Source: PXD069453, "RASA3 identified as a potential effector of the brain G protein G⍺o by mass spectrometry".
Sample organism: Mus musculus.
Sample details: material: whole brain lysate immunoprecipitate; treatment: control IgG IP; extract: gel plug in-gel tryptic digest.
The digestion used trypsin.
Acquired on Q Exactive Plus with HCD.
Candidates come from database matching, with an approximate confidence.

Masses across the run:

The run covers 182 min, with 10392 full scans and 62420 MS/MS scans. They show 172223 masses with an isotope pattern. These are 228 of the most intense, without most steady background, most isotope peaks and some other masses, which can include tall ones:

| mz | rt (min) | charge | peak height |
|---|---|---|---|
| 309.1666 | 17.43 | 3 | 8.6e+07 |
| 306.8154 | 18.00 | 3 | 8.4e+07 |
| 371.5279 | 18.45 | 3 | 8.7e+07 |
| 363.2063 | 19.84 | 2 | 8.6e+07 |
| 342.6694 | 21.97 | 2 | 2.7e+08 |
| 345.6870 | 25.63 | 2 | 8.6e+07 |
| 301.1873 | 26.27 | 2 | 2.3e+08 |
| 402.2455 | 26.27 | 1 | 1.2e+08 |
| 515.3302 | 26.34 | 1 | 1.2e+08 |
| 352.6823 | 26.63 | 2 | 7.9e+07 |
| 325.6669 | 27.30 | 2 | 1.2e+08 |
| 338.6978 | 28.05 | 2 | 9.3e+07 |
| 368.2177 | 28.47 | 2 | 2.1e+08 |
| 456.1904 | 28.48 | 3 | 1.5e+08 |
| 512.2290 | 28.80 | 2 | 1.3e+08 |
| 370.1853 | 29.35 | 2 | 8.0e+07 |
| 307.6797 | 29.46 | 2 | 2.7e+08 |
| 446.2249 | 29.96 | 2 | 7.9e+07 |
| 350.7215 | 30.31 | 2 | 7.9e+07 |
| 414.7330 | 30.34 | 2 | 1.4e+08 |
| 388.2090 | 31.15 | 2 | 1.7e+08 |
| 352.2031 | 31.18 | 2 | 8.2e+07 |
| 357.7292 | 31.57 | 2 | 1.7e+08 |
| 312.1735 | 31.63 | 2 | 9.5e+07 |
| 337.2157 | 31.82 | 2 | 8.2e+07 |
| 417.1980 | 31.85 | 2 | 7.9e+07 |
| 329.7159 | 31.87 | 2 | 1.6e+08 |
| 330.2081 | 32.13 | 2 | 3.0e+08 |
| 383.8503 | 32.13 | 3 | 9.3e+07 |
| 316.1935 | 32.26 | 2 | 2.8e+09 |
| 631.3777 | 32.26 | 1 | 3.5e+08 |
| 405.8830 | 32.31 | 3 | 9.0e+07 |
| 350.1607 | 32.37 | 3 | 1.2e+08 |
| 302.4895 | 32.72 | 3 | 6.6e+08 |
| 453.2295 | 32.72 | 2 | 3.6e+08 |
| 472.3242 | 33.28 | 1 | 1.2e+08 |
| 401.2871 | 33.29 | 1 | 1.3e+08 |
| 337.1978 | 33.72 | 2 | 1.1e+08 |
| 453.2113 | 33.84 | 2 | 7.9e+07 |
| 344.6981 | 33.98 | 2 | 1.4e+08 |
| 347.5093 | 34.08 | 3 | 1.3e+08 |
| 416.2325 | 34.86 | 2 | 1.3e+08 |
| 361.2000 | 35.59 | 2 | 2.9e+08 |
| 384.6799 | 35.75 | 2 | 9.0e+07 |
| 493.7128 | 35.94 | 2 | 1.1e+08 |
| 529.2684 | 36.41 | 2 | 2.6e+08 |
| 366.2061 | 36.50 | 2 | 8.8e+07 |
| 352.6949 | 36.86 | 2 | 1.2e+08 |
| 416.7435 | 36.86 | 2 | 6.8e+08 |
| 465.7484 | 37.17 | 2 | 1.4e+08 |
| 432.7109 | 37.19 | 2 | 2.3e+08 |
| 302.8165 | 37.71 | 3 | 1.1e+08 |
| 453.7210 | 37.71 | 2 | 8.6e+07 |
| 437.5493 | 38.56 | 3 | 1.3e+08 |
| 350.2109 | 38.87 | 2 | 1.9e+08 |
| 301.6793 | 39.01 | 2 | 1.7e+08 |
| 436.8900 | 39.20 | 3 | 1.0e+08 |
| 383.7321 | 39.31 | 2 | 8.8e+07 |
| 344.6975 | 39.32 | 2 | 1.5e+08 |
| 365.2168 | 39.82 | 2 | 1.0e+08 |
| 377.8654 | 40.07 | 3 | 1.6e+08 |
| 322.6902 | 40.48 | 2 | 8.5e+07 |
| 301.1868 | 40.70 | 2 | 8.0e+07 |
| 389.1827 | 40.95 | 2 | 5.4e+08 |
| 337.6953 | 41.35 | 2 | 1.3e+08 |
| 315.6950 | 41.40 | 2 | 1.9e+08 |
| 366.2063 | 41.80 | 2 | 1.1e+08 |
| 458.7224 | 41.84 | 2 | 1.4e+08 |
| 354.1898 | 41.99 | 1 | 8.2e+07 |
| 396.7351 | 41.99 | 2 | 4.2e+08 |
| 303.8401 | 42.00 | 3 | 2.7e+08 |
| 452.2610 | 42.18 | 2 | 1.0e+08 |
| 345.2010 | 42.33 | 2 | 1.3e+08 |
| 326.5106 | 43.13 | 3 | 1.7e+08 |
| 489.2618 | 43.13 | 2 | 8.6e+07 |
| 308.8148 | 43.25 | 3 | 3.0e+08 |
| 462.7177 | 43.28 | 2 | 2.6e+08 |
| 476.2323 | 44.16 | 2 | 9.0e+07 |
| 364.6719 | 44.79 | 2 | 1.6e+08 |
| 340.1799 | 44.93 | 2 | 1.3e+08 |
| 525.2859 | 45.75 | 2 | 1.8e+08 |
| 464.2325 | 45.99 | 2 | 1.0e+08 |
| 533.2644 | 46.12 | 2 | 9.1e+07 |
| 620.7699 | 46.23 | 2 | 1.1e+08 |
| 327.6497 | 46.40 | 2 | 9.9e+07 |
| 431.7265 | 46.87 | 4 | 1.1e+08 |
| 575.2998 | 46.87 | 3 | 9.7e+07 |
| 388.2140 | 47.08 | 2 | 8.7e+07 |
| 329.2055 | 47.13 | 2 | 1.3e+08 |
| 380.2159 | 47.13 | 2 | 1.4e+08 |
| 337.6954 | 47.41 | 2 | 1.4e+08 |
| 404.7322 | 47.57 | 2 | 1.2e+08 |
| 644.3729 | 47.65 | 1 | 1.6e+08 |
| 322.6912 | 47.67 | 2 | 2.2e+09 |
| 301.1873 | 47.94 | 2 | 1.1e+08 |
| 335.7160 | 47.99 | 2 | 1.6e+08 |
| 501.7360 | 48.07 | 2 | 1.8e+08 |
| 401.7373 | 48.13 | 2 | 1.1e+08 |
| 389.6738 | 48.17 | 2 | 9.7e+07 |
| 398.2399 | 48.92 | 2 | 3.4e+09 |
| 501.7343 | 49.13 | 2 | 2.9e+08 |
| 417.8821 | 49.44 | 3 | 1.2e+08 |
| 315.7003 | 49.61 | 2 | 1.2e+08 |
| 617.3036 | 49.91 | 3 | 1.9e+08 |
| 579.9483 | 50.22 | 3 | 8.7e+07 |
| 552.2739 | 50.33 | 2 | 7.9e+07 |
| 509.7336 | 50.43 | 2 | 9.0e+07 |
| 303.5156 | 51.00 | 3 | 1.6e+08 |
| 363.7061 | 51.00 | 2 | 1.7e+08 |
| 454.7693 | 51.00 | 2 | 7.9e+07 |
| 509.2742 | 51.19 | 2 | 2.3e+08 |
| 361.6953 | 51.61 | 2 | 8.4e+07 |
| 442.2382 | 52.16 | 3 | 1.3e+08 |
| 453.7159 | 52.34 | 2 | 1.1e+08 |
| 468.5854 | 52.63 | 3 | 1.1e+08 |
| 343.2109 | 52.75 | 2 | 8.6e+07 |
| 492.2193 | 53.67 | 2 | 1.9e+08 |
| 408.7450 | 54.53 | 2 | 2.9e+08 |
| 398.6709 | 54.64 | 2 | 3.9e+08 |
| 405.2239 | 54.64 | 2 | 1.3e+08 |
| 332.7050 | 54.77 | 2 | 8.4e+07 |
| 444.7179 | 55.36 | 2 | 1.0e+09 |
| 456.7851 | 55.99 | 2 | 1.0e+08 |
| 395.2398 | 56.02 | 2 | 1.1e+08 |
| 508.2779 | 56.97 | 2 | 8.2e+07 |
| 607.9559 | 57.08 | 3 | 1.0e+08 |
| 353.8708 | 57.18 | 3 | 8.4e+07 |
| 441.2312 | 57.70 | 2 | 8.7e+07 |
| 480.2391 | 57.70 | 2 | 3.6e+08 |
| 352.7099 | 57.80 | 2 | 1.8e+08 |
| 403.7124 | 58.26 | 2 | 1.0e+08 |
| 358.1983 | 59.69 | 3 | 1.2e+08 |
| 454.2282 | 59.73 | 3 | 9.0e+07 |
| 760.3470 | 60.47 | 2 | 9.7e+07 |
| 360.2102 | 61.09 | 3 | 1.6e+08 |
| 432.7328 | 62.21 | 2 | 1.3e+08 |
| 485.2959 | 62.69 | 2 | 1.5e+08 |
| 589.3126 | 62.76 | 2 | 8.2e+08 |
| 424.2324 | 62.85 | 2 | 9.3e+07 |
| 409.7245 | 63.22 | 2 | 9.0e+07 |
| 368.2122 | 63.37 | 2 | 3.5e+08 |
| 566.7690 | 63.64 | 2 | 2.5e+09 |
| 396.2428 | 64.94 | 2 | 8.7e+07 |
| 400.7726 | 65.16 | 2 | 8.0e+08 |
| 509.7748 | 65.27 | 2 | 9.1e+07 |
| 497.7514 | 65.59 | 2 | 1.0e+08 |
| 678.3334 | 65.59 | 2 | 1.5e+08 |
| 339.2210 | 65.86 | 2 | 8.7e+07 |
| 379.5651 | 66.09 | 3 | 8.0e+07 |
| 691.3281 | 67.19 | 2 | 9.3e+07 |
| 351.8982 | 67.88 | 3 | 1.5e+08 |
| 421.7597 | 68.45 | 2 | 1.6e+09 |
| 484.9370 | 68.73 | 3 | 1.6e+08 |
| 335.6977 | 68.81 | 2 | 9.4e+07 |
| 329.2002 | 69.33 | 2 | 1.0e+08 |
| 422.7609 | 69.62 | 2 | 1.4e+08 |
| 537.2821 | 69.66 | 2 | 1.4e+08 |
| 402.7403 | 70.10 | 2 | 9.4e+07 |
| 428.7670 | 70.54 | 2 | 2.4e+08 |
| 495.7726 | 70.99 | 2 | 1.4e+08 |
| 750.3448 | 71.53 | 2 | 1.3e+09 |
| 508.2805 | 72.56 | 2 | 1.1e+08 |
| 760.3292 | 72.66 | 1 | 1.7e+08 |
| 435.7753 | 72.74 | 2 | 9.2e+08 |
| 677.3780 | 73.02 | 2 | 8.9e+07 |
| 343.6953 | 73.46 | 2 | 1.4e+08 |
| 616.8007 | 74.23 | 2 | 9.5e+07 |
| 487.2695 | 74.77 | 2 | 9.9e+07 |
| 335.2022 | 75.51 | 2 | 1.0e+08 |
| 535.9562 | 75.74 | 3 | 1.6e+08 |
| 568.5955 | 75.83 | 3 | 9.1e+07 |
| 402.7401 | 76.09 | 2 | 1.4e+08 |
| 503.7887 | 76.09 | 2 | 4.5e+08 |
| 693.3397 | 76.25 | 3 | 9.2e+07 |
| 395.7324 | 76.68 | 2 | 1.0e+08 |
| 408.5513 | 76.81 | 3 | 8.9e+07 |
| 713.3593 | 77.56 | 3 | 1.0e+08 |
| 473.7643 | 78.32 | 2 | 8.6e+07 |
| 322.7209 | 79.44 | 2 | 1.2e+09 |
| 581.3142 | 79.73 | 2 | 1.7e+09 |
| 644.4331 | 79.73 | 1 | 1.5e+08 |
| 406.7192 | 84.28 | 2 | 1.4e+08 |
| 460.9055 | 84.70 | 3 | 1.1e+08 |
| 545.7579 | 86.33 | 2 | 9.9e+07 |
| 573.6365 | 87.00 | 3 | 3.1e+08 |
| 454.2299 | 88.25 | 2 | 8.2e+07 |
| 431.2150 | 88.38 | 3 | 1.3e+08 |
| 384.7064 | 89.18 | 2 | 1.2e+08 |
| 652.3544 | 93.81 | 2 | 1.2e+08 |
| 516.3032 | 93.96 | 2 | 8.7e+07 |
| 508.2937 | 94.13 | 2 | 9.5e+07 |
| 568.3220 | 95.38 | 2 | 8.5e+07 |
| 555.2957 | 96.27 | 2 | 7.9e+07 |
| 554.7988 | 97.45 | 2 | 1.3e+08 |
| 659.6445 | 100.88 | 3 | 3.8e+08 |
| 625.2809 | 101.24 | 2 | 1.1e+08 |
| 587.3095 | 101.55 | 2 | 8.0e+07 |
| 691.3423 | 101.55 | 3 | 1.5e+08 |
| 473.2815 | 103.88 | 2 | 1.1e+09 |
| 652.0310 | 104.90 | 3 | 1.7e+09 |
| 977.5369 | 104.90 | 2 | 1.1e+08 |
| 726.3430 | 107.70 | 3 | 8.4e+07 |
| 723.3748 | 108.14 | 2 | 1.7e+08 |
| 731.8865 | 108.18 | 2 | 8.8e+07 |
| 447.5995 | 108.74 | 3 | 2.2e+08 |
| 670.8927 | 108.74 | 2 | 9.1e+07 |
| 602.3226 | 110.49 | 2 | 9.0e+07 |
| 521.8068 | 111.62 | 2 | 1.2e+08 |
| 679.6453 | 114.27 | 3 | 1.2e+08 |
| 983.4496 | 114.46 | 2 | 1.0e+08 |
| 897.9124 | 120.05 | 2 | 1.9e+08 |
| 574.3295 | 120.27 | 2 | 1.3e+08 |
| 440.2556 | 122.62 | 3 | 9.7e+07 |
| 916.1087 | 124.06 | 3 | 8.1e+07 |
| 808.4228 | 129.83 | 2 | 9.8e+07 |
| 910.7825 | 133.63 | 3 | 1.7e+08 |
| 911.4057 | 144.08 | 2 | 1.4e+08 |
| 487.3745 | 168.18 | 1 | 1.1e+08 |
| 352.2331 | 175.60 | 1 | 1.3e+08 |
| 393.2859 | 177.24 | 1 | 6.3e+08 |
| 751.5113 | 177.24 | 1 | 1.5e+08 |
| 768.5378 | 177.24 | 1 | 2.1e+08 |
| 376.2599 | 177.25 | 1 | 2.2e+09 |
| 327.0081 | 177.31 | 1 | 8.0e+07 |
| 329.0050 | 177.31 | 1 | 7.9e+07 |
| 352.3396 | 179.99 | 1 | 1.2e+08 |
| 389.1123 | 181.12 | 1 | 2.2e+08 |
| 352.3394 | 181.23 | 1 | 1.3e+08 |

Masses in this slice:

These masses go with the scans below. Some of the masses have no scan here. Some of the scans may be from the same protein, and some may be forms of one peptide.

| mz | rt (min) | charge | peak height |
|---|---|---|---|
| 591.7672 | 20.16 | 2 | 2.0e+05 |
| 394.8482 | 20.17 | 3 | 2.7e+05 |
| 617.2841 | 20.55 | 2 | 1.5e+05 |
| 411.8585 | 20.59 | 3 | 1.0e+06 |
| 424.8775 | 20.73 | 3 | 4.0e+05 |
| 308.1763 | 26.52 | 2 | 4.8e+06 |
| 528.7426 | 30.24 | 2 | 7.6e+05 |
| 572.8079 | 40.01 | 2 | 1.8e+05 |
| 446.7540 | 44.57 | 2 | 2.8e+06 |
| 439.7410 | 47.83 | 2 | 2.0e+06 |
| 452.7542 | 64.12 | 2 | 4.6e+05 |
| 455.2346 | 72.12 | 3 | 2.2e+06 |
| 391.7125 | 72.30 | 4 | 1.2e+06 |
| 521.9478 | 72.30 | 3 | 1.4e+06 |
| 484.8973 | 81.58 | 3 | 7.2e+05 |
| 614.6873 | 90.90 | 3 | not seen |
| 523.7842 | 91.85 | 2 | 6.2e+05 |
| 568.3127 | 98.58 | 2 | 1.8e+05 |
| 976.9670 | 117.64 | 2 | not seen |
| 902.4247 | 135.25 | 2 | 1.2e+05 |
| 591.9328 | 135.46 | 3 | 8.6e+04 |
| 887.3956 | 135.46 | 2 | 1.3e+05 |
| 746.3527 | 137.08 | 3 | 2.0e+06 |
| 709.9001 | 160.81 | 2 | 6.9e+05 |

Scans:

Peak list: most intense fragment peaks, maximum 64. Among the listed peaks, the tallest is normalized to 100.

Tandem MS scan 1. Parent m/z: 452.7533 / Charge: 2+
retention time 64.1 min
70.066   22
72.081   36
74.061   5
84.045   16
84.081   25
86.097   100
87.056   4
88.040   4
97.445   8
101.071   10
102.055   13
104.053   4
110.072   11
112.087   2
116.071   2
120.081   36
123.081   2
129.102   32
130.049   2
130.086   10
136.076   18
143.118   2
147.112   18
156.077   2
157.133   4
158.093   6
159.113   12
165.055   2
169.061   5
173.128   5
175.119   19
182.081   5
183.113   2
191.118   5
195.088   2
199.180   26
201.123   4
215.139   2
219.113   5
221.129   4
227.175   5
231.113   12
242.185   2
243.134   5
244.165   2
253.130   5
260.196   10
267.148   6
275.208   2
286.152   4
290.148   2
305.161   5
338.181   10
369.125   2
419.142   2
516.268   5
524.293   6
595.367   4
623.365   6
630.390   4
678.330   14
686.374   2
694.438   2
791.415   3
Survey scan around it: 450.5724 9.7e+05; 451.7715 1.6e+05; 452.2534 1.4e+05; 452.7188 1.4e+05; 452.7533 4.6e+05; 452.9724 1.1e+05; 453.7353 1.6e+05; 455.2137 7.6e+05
Fragment matches: 147.11 is y(1); 260.20 is y(2); 678.33 is y(6); 791.42 is y(7); 227.18 is b(2); 129.10 is y(1)-H2O; 130.09 is y(1)-NH3; 242.19 is y(2)-H2O; 199.18 is a(2); 419.14 is int. TDSD; 74.06 is immonium T; 84.08 is immonium K-NH3; 86.10 is immonium L/I; 88.04 is immonium D
Peptide call: LLTDSDLK
How sure: about even, 55%
Not ruled out: something else (about even, 45%)

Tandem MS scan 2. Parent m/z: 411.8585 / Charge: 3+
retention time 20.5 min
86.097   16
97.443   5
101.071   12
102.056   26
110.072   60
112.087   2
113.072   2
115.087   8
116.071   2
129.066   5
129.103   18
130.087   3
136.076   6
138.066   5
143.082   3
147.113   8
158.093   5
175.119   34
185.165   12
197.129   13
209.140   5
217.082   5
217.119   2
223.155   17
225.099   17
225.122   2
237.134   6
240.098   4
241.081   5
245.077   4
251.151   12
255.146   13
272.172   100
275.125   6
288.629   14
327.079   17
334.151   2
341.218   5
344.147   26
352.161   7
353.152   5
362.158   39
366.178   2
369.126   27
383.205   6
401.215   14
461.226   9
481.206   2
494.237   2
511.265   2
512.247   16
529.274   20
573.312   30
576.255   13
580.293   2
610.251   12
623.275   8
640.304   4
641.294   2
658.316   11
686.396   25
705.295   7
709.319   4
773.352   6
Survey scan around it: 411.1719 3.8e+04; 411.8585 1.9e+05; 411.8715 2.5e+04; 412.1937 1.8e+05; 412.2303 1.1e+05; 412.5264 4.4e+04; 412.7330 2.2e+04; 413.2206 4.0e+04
Fragment matches: 175.12 is y(1); 272.17 is y(2); 401.22 is y(3); 529.27 is y(4); 658.32 is y(5); 225.10 is b(2); 362.16 is b(3); 461.23 is b(4); 576.26 is b(5); 288.63 is b(5)^2+; 705.30 is b(6); 353.15 is b(6)^2+; 158.09 is y(1)-NH3; 255.15 is y(2)-NH3; 383.21 is y(3)-H2O; 511.27 is y(4)-H2O; 512.25 is y(4)-NH3; 640.30 is y(5)-H2O; 641.29 is y(5)-NH3; 344.15 is b(3)-H2O; 209.14 is int. HV-CO; 217.08 is int. DE-CO; 237.13 is int. HV; 245.08 is int. DE; 275.13 is int. HH; 352.16 is int. HVD; 481.21 is int. HVDE; 101.07 is immonium Q; 102.06 is immonium E; 110.07 is immonium H; 112.09 is immonium R-NH3
Peptide call: SHHVDEQEPR
How sure: almost certain, 98%
Not ruled out: none

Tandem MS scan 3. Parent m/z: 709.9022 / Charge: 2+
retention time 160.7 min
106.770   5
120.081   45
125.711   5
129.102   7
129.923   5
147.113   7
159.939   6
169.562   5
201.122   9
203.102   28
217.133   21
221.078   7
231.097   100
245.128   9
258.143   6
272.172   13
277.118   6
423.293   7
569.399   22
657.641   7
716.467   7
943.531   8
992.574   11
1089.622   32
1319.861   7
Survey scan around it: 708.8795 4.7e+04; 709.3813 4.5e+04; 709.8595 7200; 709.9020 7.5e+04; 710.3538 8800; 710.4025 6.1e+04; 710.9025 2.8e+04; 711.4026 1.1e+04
Fragment matches: 147.11 is y(1); 569.40 is y(5); 716.47 is y(6); 992.57 is y(8); 1089.62 is y(9); 231.10 is b(2); 129.10 is y(1)-H2O; 203.10 is a(2); 217.13 is int. PF-CO; 245.13 is int. PF; 277.12 is int. FE; 423.29 is int. PLLV; 120.08 is immonium F
Peptide call: TEVPFEFPLLVK
How sure: almost certain, 99%
Not ruled out: none

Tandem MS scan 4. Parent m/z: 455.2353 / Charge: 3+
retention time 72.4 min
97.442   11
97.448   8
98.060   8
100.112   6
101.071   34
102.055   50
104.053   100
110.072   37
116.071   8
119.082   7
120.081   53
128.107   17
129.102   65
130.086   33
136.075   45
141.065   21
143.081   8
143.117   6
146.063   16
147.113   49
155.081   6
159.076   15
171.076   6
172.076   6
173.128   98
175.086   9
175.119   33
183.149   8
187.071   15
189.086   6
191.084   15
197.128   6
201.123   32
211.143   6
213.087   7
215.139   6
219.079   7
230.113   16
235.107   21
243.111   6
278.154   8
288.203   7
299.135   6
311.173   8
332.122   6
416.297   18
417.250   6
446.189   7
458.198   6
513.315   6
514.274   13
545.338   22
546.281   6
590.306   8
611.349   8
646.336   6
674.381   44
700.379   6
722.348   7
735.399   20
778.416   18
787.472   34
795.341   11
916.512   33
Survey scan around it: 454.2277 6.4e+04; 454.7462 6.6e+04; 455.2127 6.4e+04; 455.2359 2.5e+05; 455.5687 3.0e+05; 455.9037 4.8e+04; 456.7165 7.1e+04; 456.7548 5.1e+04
Fragment matches: 147.11 is y(1); 416.30 is y(3); 545.34 is y(4); 674.38 is y(5); 787.47 is y(6); 916.51 is y(7); 219.08 is b(2); 129.10 is y(1)-H2O; 130.09 is y(1)-NH3; 514.27 is y(8)-NH3^2+; 191.08 is a(2); 446.19 is int. STQE; 101.07 is immonium Q; 102.06 is immonium E; 104.05 is immonium M
Peptide call: MSTQELEELRK
How sure: almost certain, 99%
Not ruled out: none

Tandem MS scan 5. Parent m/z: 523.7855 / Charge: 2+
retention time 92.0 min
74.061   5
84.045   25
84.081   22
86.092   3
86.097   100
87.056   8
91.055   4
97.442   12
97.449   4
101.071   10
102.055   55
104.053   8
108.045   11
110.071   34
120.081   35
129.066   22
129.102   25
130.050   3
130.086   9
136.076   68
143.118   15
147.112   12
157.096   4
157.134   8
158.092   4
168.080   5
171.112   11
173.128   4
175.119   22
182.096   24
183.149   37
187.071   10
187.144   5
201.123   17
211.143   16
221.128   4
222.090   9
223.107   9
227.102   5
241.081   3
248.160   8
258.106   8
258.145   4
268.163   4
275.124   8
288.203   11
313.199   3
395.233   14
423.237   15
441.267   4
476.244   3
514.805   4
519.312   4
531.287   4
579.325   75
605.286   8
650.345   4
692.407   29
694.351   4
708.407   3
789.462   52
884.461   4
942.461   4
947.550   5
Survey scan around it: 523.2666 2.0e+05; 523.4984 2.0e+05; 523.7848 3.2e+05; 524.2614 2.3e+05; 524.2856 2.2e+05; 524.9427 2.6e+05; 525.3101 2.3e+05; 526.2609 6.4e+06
Fragment matches: 175.12 is y(1); 423.24 is y(3); 579.33 is y(5); 692.41 is y(6); 789.46 is y(7); 395.23 is y(7)^2+; 129.07 is b(2); 258.11 is b(3); 158.09 is y(1)-NH3; 101.07 is a(2); 258.15 is int. GVT; 268.16 is int. PLG; 74.06 is immonium T; 84.05 is immonium E-H2O; 86.10 is immonium L/I; 102.06 is immonium E; 120.08 is immonium F
Peptide call: AGEPLGVTFR
How sure: almost certain, 99%
Not ruled out: none

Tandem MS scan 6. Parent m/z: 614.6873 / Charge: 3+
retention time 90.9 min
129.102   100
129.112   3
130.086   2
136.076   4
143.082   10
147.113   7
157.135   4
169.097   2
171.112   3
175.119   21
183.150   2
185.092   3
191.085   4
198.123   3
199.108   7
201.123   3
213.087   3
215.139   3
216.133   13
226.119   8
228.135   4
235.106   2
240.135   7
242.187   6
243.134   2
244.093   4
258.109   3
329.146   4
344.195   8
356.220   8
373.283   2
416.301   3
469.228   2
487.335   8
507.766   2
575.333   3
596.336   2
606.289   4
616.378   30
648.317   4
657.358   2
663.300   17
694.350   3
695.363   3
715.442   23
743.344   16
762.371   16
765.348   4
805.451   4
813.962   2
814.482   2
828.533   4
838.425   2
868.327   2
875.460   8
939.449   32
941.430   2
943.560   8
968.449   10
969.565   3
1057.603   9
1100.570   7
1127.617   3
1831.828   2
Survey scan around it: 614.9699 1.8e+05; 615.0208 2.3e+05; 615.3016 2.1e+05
Fragment matches: none
Peptide call: no peptide assigned

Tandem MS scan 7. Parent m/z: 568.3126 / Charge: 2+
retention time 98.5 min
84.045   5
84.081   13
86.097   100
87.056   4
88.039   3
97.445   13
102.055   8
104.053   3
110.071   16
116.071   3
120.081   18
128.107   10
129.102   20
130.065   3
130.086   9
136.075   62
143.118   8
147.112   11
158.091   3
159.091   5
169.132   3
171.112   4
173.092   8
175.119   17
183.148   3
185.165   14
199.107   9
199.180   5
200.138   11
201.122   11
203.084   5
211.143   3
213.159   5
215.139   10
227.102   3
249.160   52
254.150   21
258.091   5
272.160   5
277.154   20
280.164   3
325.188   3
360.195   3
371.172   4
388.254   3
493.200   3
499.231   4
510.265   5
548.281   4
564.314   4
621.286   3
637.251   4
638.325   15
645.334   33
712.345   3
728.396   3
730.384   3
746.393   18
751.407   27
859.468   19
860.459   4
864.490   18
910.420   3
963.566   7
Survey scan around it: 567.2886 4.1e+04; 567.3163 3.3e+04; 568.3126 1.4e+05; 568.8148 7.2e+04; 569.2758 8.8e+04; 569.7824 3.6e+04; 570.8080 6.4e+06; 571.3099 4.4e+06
Fragment matches: 147.11 is y(1); 388.25 is y(3); 548.28 is y(4); 645.33 is y(5); 859.47 is y(7); 277.15 is b(2); 129.10 is y(1)-H2O; 130.09 is y(1)-NH3; 249.16 is a(2); 171.11 is int. TP-CO; 199.11 is int. TP; 215.14 is int. LT; 258.09 is int. PC[+57.0215]; 371.17 is int. PC[+57.0215]L; 499.23 is int. PC[+57.0215]LQ; 84.05 is immonium Q-NH3; 84.08 is immonium K-NH3; 86.10 is immonium L/I; 136.08 is immonium Y
Peptide call: YLLTPC[+57.0215]LQK
How sure: almost certain, 99%
Not ruled out: none

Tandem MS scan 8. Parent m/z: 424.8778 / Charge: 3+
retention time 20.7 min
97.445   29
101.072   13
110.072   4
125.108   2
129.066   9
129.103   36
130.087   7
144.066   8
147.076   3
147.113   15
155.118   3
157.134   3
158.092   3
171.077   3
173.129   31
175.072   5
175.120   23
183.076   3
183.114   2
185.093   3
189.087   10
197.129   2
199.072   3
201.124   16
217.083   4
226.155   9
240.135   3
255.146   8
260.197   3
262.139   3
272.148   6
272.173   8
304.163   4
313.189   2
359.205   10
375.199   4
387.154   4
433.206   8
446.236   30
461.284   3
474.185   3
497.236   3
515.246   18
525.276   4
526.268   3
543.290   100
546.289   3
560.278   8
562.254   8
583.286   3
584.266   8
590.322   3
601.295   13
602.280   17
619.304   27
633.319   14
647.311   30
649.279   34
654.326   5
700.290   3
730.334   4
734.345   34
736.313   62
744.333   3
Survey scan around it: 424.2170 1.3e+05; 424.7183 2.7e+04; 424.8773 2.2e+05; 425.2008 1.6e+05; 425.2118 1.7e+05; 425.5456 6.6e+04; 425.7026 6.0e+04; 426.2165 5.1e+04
Fragment matches: 175.12 is y(1); 272.17 is y(2); 359.21 is y(3); 446.24 is y(4); 543.29 is y(5); 272.15 is y(5)^2+; 226.16 is b(2); 313.19 is b(3); 515.25 is b(5); 602.28 is b(6); 730.33 is b(7); 158.09 is y(1)-NH3; 255.15 is y(2)-NH3; 525.28 is y(5)-H2O; 526.27 is y(5)-NH3; 654.33 is y(6)-NH3; 497.24 is b(5)-H2O; 584.27 is b(6)-H2O; 387.15 is int. PSSD; 474.19 is int. PSSDS; 101.07 is immonium Q
Peptide call: KPSSDSQPSSPR
How sure: almost certain, 99%
Not ruled out: none

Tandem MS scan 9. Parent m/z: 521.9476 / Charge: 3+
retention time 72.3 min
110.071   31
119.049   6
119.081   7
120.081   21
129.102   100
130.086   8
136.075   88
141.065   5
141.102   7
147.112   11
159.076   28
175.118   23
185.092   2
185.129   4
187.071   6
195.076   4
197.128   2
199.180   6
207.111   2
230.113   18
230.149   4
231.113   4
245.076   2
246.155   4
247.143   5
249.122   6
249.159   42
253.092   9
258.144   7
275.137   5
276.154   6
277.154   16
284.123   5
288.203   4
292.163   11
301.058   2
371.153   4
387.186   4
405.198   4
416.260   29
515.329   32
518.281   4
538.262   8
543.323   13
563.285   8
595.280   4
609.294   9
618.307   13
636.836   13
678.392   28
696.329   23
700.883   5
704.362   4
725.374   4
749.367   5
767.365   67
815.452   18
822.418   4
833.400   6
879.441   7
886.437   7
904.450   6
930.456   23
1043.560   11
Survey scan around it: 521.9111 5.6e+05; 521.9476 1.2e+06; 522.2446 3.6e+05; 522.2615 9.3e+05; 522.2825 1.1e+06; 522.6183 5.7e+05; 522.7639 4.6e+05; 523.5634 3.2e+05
Fragment matches: 175.12 is y(1); 246.16 is y(2); 416.26 is y(4); 515.33 is y(5); 678.39 is y(6); 815.45 is y(7); 1043.56 is y(9); 636.84 is y(11)^2+; 700.88 is y(12)^2+; 292.16 is b(2); 886.44 is b(7); 275.14 is b(2)-NH3; 110.07 is immonium H; 136.08 is immonium Y
Peptide call: YKTQIDHYVGIAR
How sure: almost certain, 99%
Not ruled out: none

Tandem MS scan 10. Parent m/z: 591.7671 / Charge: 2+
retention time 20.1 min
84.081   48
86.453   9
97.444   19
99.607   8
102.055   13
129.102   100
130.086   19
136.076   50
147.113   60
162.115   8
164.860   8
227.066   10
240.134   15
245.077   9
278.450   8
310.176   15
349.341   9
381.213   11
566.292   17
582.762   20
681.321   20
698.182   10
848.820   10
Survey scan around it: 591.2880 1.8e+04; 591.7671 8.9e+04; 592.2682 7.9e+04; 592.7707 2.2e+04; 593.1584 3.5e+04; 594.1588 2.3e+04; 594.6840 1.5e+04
Fragment matches: 147.11 is y(1); 310.18 is y(2); 381.21 is y(3); 566.29 is y(5); 681.32 is y(6); 245.08 is b(2); 129.10 is y(1)-H2O; 130.09 is y(1)-NH3; 227.07 is b(2)-H2O; 102.06 is a(1); 582.76 is p-H2O^2+; 84.08 is immonium K-NH3; 136.08 is immonium Y
Peptide call: EDEKDGQAYK
How sure: almost certain, 99%
Not ruled out: none

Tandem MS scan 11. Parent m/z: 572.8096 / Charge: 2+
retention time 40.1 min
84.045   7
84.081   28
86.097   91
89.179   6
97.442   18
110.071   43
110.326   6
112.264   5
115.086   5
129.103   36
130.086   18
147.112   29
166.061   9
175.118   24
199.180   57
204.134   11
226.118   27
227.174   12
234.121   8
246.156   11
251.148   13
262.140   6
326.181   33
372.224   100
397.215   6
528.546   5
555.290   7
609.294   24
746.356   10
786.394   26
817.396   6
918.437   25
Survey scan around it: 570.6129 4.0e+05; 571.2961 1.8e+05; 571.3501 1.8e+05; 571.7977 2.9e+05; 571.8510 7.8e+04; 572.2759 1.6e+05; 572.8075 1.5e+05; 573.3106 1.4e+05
Fragment matches: 147.11 is y(1); 204.13 is y(2); 609.29 is y(6); 746.36 is y(7); 817.40 is y(8); 918.44 is y(9); 227.17 is b(2); 129.10 is y(1)-H2O; 130.09 is y(1)-NH3; 199.18 is a(2); 84.05 is immonium Q-NH3; 84.08 is immonium K-NH3; 86.10 is immonium L/I; 110.07 is immonium H
Peptide call: LLTAHGQGYGK
How sure: almost certain, 99%
Not ruled out: none

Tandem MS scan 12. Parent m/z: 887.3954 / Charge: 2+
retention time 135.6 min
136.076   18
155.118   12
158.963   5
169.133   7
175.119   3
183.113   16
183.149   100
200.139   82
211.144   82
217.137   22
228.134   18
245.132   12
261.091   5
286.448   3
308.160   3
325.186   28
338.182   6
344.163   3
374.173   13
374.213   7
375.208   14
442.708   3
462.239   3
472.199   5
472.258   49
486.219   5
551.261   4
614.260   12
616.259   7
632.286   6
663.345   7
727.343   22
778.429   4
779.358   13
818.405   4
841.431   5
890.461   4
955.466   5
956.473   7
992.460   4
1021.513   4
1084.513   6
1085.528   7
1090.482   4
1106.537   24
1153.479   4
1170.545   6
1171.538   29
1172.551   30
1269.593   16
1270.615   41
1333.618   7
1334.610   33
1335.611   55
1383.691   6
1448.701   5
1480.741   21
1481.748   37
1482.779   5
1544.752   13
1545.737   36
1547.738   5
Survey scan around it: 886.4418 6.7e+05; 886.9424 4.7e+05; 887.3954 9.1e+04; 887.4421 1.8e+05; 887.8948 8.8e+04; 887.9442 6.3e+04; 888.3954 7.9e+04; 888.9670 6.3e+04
Fragment matches: 375.21 is y(3); 472.26 is y(4); 632.29 is y(5); 779.36 is y(6); 992.46 is y(8); 1269.59 is y(10); 245.13 is b(2); 374.17 is b(3); 217.14 is a(2); 136.08 is immonium Y
Peptide call: LMEMYNNVFC[+57.0215]PPMK
How sure: almost certain, 99%
Not ruled out: none

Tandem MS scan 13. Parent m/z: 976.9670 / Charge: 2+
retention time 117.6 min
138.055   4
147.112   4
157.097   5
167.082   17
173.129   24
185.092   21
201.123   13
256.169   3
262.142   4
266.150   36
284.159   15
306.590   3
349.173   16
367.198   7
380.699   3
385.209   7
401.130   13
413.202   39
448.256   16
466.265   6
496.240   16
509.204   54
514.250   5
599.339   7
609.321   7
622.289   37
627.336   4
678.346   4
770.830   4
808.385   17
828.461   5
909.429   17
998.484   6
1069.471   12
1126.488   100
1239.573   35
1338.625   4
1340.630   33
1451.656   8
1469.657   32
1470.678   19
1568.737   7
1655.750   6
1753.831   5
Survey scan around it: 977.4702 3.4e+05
Fragment matches: 147.11 is y(1); 262.14 is y(2); 349.17 is y(3); 509.20 is y(4); 622.29 is y(5); 808.39 is y(7); 909.43 is y(8); 1069.47 is y(9); 1126.49 is y(10); 1239.57 is y(11); 1340.63 is y(12); 1469.66 is y(13); 1568.74 is y(14); 1655.75 is y(15); 201.12 is b(2); 385.21 is b(4); 1451.66 is y(13)-H2O; 367.20 is b(4)-H2O; 466.27 is b(5)-H2O; 173.13 is a(2); 157.10 is int. PS-CO; 167.08 is int. PS-H2O; 185.09 is int. PS; 266.15 is int. PSV-H2O; 284.16 is int. PSV; 413.20 is int. PSVE; 514.25 is int. PSVET; 627.34 is int. PSVETL
Peptide call: SLPSVETLGC[+57.0215]TSVIC[+57.0215]SDK
How sure: almost certain, 99%
Not ruled out: none

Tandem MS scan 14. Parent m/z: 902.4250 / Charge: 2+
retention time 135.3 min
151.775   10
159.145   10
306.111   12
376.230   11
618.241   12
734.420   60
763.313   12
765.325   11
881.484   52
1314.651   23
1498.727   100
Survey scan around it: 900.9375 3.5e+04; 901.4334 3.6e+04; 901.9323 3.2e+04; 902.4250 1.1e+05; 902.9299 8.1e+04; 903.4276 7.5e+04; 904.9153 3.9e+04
Fragment matches: 734.42 is y(6); 881.48 is y(7); 1314.65 is y(11); 1498.73 is y(13); 306.11 is b(3)
Peptide call: SAM[+15.9949]PSSSC[+57.0215]VFPTFTLR
How sure: highly likely, 90%
Not ruled out: none

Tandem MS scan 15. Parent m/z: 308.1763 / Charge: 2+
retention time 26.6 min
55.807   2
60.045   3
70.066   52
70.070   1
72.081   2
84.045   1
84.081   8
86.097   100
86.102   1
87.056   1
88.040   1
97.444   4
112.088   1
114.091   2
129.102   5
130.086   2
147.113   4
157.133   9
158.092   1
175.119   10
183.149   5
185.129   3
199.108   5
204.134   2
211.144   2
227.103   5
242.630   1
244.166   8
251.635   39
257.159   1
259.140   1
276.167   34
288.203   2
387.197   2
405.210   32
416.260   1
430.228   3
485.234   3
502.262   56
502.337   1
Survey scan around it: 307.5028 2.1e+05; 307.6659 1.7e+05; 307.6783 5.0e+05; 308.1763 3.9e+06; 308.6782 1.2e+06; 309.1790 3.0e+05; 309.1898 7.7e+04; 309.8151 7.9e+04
Fragment matches: 147.11 is y(1); 204.13 is y(2); 502.26 is y(6); 251.64 is y(6)^2+; 129.10 is y(1)-H2O; 130.09 is y(1)-NH3; 485.23 is y(6)-NH3; 242.63 is y(6)-H2O^2+; 60.05 is immonium S; 70.07 is immonium P; 84.08 is immonium K-NH3; 86.10 is immonium L/I
Peptide call: LSGPGGK
How sure: more likely than not, 65%
Not ruled out: something else (less likely, 35%)

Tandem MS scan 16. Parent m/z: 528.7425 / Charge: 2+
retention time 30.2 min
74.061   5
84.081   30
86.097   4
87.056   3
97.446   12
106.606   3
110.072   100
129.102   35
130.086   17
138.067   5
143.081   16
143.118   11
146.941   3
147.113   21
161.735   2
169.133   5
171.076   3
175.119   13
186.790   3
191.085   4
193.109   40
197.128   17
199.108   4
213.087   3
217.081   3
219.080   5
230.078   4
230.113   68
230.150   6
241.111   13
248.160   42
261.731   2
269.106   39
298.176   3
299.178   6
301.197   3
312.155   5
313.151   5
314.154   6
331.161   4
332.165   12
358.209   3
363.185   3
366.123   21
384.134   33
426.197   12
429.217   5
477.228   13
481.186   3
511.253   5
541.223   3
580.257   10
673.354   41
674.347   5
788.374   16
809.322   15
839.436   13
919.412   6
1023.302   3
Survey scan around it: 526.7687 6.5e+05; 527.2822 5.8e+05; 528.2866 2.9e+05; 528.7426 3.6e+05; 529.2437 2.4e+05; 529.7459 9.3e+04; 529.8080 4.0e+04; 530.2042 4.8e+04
Fragment matches: 147.11 is y(1); 248.16 is y(2); 363.19 is y(3); 477.23 is y(4); 673.35 is y(6); 788.37 is y(7); 919.41 is y(8); 269.11 is b(2); 384.13 is b(3); 481.19 is b(4); 580.26 is b(5); 809.32 is b(7); 129.10 is y(1)-H2O; 130.09 is y(1)-NH3; 230.15 is y(2)-H2O; 230.11 is y(4)-H2O^2+; 366.12 is b(3)-H2O; 241.11 is a(2); 169.13 is int. PV-CO; 197.13 is int. PV; 213.09 is int. DP; 217.08 is int. DT; 230.08 is int. ND; 312.16 is int. DPV; 426.20 is int. DPVN; 74.06 is immonium T; 84.08 is immonium K-NH3; 87.06 is immonium N; 110.07 is immonium H
Peptide call: HMDPVNDTK
How sure: almost certain, 99%
Not ruled out: none

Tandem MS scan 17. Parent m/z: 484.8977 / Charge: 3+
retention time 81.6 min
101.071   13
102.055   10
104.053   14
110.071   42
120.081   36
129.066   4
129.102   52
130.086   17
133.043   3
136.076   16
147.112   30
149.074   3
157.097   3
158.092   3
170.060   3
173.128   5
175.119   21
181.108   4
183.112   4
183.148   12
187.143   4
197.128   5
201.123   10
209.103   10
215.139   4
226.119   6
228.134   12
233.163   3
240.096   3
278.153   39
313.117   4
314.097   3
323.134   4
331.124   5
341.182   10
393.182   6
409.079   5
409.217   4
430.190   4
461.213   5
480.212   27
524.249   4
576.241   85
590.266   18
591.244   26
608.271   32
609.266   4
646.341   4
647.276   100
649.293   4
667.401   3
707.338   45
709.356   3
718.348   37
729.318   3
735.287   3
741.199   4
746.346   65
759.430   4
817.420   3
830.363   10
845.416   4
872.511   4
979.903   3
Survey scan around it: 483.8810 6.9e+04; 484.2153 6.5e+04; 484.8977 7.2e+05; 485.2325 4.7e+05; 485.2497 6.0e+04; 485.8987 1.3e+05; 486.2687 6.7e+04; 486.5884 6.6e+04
Fragment matches: 147.11 is y(1); 278.15 is y(2); 393.18 is y(3); 480.21 is y(4); 608.27 is y(5); 707.34 is y(6); 461.21 is b(3); 576.24 is b(4); 647.28 is b(5); 746.35 is b(6); 845.42 is b(7); 129.10 is y(1)-H2O; 130.09 is y(1)-NH3; 590.27 is y(5)-H2O; 591.24 is y(5)-NH3; 729.32 is b(6)-NH3; 718.35 is a(6); 817.42 is a(7); 228.13 is int. VQ; 331.12 is int. QSD; 430.19 is int. VQSD; 101.07 is immonium Q; 104.05 is immonium M; 120.08 is immonium F
Peptide call: [+42.0106]-RFDDAVVQSDMK
How sure: more likely than not, 80%
Not ruled out: something else (less likely, 20%)

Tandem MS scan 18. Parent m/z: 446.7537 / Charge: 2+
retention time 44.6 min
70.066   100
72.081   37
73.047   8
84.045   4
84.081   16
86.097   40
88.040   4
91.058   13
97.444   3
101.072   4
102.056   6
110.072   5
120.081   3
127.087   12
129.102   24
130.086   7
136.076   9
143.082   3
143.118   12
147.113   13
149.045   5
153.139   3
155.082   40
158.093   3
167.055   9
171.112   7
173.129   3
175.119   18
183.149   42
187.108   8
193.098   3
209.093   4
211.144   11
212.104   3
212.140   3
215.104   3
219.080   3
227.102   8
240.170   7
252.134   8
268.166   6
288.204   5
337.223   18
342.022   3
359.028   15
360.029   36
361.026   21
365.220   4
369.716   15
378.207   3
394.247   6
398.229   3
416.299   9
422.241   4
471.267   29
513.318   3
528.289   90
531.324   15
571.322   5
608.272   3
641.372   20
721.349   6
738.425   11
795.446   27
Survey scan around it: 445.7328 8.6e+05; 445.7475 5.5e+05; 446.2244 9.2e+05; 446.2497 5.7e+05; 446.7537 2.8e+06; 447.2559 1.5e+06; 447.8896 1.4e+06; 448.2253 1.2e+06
Fragment matches: none
Peptide call: unknown

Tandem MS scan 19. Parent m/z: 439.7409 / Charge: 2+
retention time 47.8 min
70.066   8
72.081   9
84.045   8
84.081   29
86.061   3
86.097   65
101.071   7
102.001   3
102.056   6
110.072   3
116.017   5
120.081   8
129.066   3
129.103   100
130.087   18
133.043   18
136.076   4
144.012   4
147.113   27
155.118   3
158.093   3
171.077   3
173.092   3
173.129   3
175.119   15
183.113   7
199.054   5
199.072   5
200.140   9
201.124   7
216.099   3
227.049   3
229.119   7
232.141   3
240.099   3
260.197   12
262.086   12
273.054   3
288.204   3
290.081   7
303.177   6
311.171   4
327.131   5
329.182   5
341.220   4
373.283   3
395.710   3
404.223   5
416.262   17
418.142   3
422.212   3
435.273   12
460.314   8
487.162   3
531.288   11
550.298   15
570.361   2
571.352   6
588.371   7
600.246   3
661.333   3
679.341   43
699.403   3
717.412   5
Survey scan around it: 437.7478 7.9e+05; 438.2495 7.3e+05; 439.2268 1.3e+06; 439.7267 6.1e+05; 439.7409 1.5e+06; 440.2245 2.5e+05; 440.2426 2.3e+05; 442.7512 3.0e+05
Fragment matches: 175.12 is y(1); 288.20 is y(2); 435.27 is y(3); 550.30 is y(4); 679.34 is y(5); 404.22 is y(6)^2+; 200.14 is b(2); 329.18 is b(3); 158.09 is y(1)-NH3; 661.33 is y(5)-H2O; 395.71 is y(6)-NH3^2+; 183.11 is b(2)-NH3; 311.17 is b(3)-H2O; 84.05 is immonium E-H2O; 84.08 is immonium K-NH3; 86.10 is immonium L/I; 102.06 is immonium E; 120.08 is immonium F
Peptide call: AKEDFLR
How sure: almost certain, 99%
Not ruled out: none

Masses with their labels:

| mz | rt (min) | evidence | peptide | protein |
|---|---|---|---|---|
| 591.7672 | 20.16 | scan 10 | EDEKDGQAYK | Pals2 |
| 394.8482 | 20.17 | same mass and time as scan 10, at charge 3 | EDEKDGQAYK | Pals2 |
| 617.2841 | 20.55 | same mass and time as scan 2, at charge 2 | SHHVDEQEPR | Arhgap39 |
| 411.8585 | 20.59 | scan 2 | SHHVDEQEPR | Arhgap39 |
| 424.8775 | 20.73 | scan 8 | KPSSDSQPSSPR | Arhgap39 |
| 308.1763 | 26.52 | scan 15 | LSGPGGK (uncertain) | Dnajc7, if the peptide is right |
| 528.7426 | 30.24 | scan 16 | HMDPVNDTK | Arhgap39 |
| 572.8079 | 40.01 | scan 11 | LLTAHGQGYGK | Trappc12 |
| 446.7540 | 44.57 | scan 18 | unknown | - |
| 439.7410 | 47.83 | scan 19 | AKEDFLR | Prkacb |
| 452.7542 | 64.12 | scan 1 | LLTDSDLK (uncertain) | Pals2, if the peptide is right |
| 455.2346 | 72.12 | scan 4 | MSTQELEELRK | Tubgcp2 |
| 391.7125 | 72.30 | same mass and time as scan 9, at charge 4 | YKTQIDHYVGIAR | Rtn3 |
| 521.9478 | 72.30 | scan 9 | YKTQIDHYVGIAR | Rtn3 |
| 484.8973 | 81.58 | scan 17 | [+42.0106]-RFDDAVVQSDMK (uncertain) | Hspa8, if the peptide is right |
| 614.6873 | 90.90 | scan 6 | unknown | - |
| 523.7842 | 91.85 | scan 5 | AGEPLGVTFR | Pals2 |
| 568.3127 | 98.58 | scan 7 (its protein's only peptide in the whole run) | YLLTPC[+57.0215]LQK | Psmg2 (rests on one peptide) |
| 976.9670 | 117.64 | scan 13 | SLPSVETLGC[+57.0215]TSVIC[+57.0215]SDK | Atp2a2 (or a close relative) |
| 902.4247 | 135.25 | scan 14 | SAM[+15.9949]PSSSC[+57.0215]VFPTFTLR | Arhgap39 |
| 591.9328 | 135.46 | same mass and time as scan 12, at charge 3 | LMEMYNNVFC[+57.0215]PPMK | Srgap2 |
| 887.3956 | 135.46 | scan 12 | LMEMYNNVFC[+57.0215]PPMK | Srgap2 |
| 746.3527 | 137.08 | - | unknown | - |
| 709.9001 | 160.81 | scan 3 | TEVPFEFPLLVK | Vps26c |

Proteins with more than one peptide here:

- Scans 2, 8, 14 and 16: 4 peptides of Rho GTPase-activating protein 39 (Arhgap39, P59281). These scans cover residues 11-20, 290-301, 664-679 and 825-833 of its 1107 residues.
- Scans 5 and 10: 2 peptides of Protein PALS2 (Pals2, Q9JLB0). These scans cover residues 136-145 and 392-401 of its 553 residues. Scan 1 may belong here too.